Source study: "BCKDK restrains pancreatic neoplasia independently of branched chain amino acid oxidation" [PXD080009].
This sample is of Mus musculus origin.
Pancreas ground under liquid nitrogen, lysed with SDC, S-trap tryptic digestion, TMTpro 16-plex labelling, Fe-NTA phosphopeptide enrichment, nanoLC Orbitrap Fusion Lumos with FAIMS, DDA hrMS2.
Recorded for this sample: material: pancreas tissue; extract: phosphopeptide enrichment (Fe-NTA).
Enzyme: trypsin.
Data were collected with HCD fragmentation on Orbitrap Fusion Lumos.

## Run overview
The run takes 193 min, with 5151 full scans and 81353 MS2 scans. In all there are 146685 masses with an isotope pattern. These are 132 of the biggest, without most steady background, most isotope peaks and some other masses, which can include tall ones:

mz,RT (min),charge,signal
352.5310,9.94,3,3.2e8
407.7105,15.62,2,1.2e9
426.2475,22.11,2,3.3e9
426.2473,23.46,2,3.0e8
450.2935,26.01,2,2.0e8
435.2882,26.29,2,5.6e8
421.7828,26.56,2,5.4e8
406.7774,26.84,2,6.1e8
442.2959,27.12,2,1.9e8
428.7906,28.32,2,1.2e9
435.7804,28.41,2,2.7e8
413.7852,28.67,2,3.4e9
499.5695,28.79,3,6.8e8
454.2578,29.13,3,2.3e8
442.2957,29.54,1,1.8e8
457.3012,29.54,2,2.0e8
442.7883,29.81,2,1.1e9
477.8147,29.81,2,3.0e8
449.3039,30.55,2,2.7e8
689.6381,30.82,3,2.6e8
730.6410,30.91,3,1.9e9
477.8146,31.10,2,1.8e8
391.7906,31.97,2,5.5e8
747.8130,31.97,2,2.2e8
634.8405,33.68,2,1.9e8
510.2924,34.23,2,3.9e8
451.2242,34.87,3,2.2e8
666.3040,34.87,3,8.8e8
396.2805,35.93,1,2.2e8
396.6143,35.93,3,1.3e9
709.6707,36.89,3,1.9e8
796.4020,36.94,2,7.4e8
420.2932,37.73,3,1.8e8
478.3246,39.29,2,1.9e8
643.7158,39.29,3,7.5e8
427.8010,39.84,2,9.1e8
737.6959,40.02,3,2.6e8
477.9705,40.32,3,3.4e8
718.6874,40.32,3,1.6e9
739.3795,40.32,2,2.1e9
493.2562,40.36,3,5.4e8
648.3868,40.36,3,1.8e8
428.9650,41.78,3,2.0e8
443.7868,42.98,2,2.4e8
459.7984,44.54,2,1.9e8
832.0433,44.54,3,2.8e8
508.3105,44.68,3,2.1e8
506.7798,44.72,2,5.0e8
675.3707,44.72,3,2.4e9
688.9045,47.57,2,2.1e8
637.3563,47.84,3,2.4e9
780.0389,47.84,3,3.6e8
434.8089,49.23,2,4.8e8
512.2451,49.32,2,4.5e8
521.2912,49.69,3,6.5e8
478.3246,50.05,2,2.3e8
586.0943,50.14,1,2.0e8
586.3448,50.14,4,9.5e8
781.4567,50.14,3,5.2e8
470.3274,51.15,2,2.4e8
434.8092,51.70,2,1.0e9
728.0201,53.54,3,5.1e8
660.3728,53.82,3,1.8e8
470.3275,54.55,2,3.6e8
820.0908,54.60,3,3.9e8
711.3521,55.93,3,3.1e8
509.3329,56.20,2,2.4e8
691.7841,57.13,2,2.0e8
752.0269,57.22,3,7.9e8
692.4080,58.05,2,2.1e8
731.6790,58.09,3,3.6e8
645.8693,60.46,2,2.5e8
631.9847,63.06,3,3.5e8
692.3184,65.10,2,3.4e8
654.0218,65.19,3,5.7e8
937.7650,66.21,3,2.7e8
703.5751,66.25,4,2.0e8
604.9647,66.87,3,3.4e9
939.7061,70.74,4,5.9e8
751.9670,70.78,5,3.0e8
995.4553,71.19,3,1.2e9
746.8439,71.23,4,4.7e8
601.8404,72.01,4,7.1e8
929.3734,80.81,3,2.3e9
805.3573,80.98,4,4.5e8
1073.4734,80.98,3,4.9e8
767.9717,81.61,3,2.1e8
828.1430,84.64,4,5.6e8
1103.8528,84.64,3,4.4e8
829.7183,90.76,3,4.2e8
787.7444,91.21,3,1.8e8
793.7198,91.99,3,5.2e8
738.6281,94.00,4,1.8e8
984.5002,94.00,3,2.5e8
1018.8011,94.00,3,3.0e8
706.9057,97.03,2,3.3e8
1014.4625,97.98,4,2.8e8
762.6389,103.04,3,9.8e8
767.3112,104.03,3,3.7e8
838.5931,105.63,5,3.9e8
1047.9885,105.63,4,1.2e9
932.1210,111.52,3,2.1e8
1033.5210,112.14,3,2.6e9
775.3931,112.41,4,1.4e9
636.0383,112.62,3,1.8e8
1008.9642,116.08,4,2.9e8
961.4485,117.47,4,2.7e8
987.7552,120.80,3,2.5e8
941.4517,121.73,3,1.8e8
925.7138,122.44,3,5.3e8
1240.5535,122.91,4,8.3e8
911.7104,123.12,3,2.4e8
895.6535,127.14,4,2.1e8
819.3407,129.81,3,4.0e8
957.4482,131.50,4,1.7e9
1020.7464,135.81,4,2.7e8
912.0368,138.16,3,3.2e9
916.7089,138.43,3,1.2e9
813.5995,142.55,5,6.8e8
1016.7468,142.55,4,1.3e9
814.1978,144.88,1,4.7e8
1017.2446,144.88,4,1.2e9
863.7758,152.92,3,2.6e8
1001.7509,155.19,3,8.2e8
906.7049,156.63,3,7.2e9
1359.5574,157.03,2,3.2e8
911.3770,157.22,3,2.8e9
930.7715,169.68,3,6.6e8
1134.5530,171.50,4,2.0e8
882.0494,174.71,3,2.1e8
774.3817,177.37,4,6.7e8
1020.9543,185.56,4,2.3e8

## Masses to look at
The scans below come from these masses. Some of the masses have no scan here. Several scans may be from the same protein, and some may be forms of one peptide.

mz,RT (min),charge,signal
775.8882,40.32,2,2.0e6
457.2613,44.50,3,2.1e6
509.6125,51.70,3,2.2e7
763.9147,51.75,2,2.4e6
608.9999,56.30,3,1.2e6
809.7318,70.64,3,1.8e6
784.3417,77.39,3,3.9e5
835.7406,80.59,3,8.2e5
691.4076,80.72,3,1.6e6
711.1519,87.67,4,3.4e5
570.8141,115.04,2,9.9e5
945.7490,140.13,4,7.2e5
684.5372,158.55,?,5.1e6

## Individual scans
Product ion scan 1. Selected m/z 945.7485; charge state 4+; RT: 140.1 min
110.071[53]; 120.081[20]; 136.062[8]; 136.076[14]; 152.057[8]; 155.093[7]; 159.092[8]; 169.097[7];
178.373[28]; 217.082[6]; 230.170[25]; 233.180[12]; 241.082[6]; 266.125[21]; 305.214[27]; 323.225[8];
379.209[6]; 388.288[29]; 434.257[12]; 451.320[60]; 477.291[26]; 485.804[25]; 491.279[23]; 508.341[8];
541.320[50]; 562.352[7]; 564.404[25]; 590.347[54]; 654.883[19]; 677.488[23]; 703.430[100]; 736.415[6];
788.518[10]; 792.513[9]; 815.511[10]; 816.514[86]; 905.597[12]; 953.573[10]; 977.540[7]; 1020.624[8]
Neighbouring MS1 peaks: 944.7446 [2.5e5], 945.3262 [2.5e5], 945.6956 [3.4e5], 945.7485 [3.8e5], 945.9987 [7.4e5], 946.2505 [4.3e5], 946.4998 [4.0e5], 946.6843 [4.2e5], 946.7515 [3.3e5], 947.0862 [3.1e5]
Proposed peptides: {"[TMTpro]-GEVLIHQVQYQEMDS[Phospho]K[TMTpro]ADDLDLLK[TMTpro]": "95%"}
Explained peaks:
  451.32 y1+
  564.40 y2+
  677.49 y3+
  792.51 y4+
  905.60 y5+
  1020.62 y6+
  491.28 b2+
  590.35 b3+
  703.43 b4+
  816.51 b5+
  953.57 b6+
  477.29 b6++
  541.32 b7++
  654.88 b9++
  736.42 b10++
  977.54 y12-H3PO4++
  562.35 a3+
  788.52 a5+
  266.13 HQ internal
  379.21 IHQ internal
  110.07 imm. H
  136.08 imm. Y
  305.21 cleaved tag

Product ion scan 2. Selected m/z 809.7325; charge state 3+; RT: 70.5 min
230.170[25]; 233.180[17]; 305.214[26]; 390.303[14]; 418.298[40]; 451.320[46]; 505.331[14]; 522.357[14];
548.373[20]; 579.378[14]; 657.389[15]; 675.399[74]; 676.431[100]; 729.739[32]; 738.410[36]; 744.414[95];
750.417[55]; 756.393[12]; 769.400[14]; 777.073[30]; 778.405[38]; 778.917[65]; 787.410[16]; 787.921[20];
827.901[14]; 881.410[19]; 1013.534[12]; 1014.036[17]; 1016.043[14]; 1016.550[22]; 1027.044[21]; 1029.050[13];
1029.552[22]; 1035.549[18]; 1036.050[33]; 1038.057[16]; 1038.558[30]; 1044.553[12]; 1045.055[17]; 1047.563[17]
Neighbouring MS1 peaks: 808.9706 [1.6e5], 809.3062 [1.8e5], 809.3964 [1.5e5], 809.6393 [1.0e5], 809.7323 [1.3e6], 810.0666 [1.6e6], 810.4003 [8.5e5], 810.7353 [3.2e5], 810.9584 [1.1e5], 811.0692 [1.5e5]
Proposed peptides: {"[TMTpro]-LSTS[Phospho]PATRDEAAS[Phospho]PGAK[TMTpro]": "95%"}
Explained peaks:
  451.32 y1+
  522.36 y2+
  579.38 y3+
  676.43 y4+
  418.30 b1+
  505.33 b2+
  778.92 y13-H3PO4++
  675.40 b4-H3PO4+
  390.30 a1+
  777.07 parent-H3PO4+++
  305.21 cleaved tag

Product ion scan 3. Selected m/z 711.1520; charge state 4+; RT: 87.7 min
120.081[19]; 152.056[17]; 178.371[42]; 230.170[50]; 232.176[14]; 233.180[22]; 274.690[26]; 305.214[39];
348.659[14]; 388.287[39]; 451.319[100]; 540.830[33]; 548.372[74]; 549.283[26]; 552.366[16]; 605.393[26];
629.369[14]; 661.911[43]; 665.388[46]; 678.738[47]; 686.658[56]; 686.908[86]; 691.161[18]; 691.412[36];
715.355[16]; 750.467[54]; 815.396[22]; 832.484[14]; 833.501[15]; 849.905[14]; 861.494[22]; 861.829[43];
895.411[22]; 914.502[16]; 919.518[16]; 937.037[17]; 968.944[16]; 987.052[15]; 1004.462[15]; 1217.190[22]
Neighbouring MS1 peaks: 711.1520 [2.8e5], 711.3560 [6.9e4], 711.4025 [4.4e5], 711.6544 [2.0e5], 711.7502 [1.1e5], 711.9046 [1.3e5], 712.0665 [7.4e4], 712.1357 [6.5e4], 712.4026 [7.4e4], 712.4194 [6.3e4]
Proposed peptides: {"[TMTpro]-EDVK[TMTpro]PWEK[TMTpro]S[Phospho]PTTK[TMTpro]": "90%"}
Explained peaks:
  451.32 y1+
  552.37 y2+
  750.47 y4+
  549.28 b2+
  540.83 b4++
  832.48 y9-H3PO4++
  686.66 parent-H3PO4++++
  305.21 cleaved tag
  686.91 parent-H3PO4++++ iso1

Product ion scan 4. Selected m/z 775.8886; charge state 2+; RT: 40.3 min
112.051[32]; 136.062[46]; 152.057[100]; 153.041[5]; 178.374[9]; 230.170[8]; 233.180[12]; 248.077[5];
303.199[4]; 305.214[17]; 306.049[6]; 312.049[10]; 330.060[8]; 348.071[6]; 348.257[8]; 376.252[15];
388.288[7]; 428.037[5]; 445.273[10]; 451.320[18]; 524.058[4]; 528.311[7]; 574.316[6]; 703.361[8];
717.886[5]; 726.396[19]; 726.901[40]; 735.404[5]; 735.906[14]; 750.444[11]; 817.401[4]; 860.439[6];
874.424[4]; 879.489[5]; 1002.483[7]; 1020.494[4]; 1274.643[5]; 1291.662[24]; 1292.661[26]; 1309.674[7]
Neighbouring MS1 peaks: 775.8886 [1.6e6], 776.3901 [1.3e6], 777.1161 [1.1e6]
Proposed peptides: {"[TMTpro]-AS[Phospho]EEGGGQK[TMTpro]": "99%"}
Explained peaks:
  451.32 y1+
  750.44 y5+
  879.49 y6+
  376.25 b1+
  445.27 b2-H3PO4+
  574.32 b3-H3PO4+
  703.36 b4-H3PO4+
  817.40 b6-H3PO4+
  874.42 b7-H3PO4+
  1002.48 b8-H3PO4+
  348.26 a1+
  726.90 parent-H3PO4++
  305.21 cleaved tag

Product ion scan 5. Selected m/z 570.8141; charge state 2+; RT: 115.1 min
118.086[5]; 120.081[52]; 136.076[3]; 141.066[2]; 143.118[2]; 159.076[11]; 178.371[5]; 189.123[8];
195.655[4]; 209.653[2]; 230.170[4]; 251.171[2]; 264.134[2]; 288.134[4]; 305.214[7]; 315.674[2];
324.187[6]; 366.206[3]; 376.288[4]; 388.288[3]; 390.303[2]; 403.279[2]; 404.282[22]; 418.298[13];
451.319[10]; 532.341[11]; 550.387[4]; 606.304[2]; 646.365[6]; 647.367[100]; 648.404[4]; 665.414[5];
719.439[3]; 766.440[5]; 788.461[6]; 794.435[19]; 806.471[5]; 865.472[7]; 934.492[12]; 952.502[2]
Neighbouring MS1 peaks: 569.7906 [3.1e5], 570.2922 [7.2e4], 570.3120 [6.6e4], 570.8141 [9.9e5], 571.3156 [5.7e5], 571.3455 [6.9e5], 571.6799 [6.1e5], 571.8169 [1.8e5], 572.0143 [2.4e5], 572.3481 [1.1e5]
Proposed peptides: {"[TMTpro]-LNDFASAV": "99%"}
Explained peaks:
  118.09 y1+
  189.12 y2+
  418.30 b1+
  532.34 b2+
  647.37 b3+
  794.44 b4+
  865.47 b5+
  952.50 b6+
  934.49 b6-H2O+
  390.30 a1+
  766.44 a4+
  141.07 AS-H2O internal
  159.08 AS internal
  120.08 imm. F
  305.21 cleaved tag

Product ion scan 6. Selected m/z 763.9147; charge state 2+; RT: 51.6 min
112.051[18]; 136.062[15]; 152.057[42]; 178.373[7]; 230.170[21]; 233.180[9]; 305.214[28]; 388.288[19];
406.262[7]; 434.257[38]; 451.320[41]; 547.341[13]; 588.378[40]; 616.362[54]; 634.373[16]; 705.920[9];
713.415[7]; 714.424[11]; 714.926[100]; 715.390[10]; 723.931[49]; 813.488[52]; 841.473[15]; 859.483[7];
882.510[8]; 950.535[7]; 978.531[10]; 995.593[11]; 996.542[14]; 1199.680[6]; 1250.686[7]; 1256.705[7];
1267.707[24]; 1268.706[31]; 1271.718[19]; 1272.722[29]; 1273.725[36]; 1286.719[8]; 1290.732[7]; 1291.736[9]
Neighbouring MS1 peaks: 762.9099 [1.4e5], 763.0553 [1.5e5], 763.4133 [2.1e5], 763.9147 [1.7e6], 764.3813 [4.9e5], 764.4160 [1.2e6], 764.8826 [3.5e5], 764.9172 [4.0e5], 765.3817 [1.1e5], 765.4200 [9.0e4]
Proposed peptides: {"[TMTpro]-ELS[Phospho]PQHK[TMTpro]": "99%"}
Explained peaks:
  451.32 y1+
  588.38 y2+
  813.49 y4+
  434.26 b1+
  547.34 b2+
  882.51 y5-H3PO4+
  995.59 y6-H3PO4+
  616.36 b3-H3PO4+
  713.42 b4-H3PO4+
  841.47 b5-H3PO4+
  978.53 b6-H3PO4+
  406.26 a1+
  714.93 parent-H3PO4++
  305.21 cleaved tag

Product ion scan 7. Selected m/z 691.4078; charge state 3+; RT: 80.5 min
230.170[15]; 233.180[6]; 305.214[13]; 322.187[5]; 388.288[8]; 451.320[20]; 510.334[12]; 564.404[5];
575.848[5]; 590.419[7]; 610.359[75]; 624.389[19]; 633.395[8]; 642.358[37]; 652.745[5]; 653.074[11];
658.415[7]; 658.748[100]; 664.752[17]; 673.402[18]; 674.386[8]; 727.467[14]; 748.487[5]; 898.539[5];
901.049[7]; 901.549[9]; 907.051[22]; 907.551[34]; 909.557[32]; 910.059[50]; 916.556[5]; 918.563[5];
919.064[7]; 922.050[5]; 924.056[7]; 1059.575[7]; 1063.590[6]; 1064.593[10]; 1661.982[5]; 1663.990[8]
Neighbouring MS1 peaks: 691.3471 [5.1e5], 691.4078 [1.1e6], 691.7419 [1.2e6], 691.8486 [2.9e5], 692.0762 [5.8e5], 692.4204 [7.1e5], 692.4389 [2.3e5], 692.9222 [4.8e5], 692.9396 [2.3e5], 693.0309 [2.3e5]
Proposed peptides: {"[TMTpro]-RK[TMTpro]GS[Phospho]LDYLK[TMTpro]": "80%"}
Explained peaks:
  451.32 y1+
  564.40 y2+
  727.47 y3+
  510.33 b4-H3PO4++
  624.39 b6-H3PO4++
  658.75 parent-H3PO4+++
  305.21 cleaved tag

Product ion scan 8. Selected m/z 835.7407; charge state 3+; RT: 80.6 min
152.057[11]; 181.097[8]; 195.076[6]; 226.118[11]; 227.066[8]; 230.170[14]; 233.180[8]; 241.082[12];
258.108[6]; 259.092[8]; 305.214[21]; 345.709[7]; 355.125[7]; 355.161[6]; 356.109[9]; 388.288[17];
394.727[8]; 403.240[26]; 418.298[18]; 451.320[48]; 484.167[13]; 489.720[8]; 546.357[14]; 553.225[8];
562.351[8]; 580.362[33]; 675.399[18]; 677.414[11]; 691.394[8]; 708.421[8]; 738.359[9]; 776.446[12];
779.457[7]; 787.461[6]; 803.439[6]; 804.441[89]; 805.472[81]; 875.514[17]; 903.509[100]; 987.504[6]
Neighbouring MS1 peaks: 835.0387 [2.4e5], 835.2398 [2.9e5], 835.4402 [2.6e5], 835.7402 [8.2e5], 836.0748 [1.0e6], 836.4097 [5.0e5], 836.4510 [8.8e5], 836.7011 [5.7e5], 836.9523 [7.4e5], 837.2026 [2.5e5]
Proposed peptides: {"[TMTpro]-LQEEVPS[Phospho]EEQM[Oxidation]PQEK[TMTpro]": "99%"}
Explained peaks:
  451.32 y1+
  580.36 y2+
  708.42 y3+
  805.47 y4+
  403.24 y4++
  418.30 b1+
  546.36 b2+
  675.40 b3+
  804.44 b4+
  903.51 b5+
  562.35 y2-H2O+
  691.39 y3-NH3+
  345.71 y3-H2O++
  787.46 y4-H2O+
  394.73 y4-NH3++
  776.45 a4+
  875.51 a5+
  226.12 PQ internal
  241.08 EE-H2O internal
  258.11 QE internal
  259.09 EE internal
  355.16 PQE internal
  305.21 cleaved tag

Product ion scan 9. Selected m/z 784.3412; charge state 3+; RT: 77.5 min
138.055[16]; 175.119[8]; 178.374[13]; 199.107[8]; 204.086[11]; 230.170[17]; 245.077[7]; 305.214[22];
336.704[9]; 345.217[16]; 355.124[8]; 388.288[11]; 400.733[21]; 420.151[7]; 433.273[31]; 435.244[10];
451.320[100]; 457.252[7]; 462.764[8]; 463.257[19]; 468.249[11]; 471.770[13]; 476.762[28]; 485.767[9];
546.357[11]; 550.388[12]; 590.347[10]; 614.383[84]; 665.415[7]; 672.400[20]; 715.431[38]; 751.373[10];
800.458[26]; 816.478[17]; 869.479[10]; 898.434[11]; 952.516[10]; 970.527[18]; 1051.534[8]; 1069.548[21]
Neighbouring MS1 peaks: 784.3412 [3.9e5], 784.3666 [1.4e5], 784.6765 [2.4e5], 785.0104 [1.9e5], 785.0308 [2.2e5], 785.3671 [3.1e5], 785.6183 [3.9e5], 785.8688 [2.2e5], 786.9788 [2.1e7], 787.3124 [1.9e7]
Proposed peptides: {"[TMTpro]-QLS[Phospho]GQS[Phospho]TS[Phospho]SDTTYK[TMTpro]": "20%", "[TMTpro]-QLS[Phospho]GQSTS[Phospho]S[Phospho]DTTYK[TMTpro]": "20%", "[TMTpro]-QLS[Phospho]GQS[Phospho]TSS[Phospho]DTTYK[TMTpro]": "20%", "[TMTpro]-QLS[Phospho]GQST[Phospho]SS[Phospho]DTTYK[TMTpro]": "10%"}
Same sequence; the site is what is uncertain.
Explained peaks (top candidate):
  451.32 y1+
  614.38 y2+
  715.43 y3+
  816.48 y4+
  433.27 b1+
  546.36 b2+
  898.43 b5+
  457.25 y5-H2O++
  672.40 b4-H3PO4+
  800.46 b5-H3PO4+
  305.21 cleaved tag

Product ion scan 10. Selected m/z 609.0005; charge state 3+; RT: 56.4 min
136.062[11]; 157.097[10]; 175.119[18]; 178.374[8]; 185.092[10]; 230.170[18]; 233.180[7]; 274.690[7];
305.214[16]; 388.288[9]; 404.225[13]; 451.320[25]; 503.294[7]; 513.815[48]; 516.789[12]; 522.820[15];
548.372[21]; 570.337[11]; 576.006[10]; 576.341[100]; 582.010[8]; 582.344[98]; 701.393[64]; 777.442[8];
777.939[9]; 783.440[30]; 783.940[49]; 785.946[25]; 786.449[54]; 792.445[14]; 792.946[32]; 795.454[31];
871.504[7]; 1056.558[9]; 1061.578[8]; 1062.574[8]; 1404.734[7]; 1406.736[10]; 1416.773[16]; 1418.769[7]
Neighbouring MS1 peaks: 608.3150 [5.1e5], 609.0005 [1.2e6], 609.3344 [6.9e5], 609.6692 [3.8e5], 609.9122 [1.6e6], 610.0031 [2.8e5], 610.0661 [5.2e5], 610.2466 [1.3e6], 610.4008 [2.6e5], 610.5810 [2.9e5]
Proposed peptides: {"[TMTpro]-GK[TMTpro]YS[Phospho]PTVQTR": "90%"}
Explained peaks:
  175.12 y1+
  404.23 y3+
  503.29 y4+
  701.39 y6+
  513.82 b4-H3PO4++
  1404.73 b7-NH3+
  576.34 parent-H3PO4+++
  305.21 cleaved tag

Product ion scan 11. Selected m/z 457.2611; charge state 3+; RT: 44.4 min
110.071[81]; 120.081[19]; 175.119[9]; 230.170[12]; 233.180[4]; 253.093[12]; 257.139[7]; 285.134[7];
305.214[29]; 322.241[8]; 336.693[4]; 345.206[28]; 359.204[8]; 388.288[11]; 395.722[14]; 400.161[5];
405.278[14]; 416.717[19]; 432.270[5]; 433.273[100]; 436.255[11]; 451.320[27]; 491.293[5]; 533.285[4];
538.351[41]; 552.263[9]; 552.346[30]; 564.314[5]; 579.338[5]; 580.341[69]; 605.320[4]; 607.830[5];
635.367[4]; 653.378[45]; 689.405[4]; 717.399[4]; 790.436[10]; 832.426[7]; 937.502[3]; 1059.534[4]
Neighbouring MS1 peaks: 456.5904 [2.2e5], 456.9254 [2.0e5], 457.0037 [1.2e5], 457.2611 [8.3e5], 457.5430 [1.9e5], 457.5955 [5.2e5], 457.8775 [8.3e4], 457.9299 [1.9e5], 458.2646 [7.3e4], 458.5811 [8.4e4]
Proposed peptides: {"[TMTpro]-AGFHDSK[TMTpro]": "70%"}
Explained peaks:
  451.32 y1+
  538.35 y2+
  653.38 y3+
  790.44 y4+
  395.72 y4++
  937.50 y5+
  433.27 b2+
  580.34 b3+
  717.40 b4+
  359.20 b4++
  832.43 b5+
  416.72 b5++
  635.37 y3-H2O+
  405.28 a2+
  552.35 a3+
  689.41 a4+
  253.09 HD internal
  257.14 FH-CO internal
  285.13 FH internal
  400.16 FHD internal
  110.07 imm. H
  120.08 imm. F
  305.21 cleaved tag

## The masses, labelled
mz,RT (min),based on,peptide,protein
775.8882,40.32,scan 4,[TMTpro]-AS[Phospho]EEGGGQK[TMTpro],Golm1
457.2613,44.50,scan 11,[TMTpro]-AGFHDSK[TMTpro] (uncertain),-
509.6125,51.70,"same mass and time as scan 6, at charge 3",[TMTpro]-ELS[Phospho]PQHK[TMTpro],Luzp1
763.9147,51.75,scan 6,[TMTpro]-ELS[Phospho]PQHK[TMTpro],Luzp1
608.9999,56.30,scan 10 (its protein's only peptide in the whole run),[TMTpro]-GK[TMTpro]YS[Phospho]PTVQTR,Ppl (rests on one peptide)
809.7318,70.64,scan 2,[TMTpro]-LSTS[Phospho]PATRDEAAS[Phospho]PGAK[TMTpro],Tcf20
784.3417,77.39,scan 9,[TMTpro]-QLS[Phospho]GQS[Phospho]TS[Phospho]SDTTYK[TMTpro] (only a guess),"Tcf20, if the peptide is right"
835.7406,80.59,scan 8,[TMTpro]-LQEEVPS[Phospho]EEQM[Oxidation]PQEK[TMTpro],Golm1
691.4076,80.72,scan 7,[TMTpro]-RK[TMTpro]GS[Phospho]LDYLK[TMTpro] (uncertain),"Luzp1, if the peptide is right"
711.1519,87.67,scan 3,[TMTpro]-EDVK[TMTpro]PWEK[TMTpro]S[Phospho]PTTK[TMTpro],Ibtk
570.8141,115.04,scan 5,[TMTpro]-LNDFASAV,Cox5a
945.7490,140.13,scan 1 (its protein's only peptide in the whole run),[TMTpro]-GEVLIHQVQYQEMDS[Phospho]K[TMTpro]ADDLDLLK[TMTpro],Cd163 (rests on one peptide)
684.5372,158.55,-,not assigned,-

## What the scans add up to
- Scans 4 and 8: 2 peptides of Golgi membrane protein 1 (Golm1, Q91XA2). These scans cover residues 207-221 and 318-326 of its 393 residues.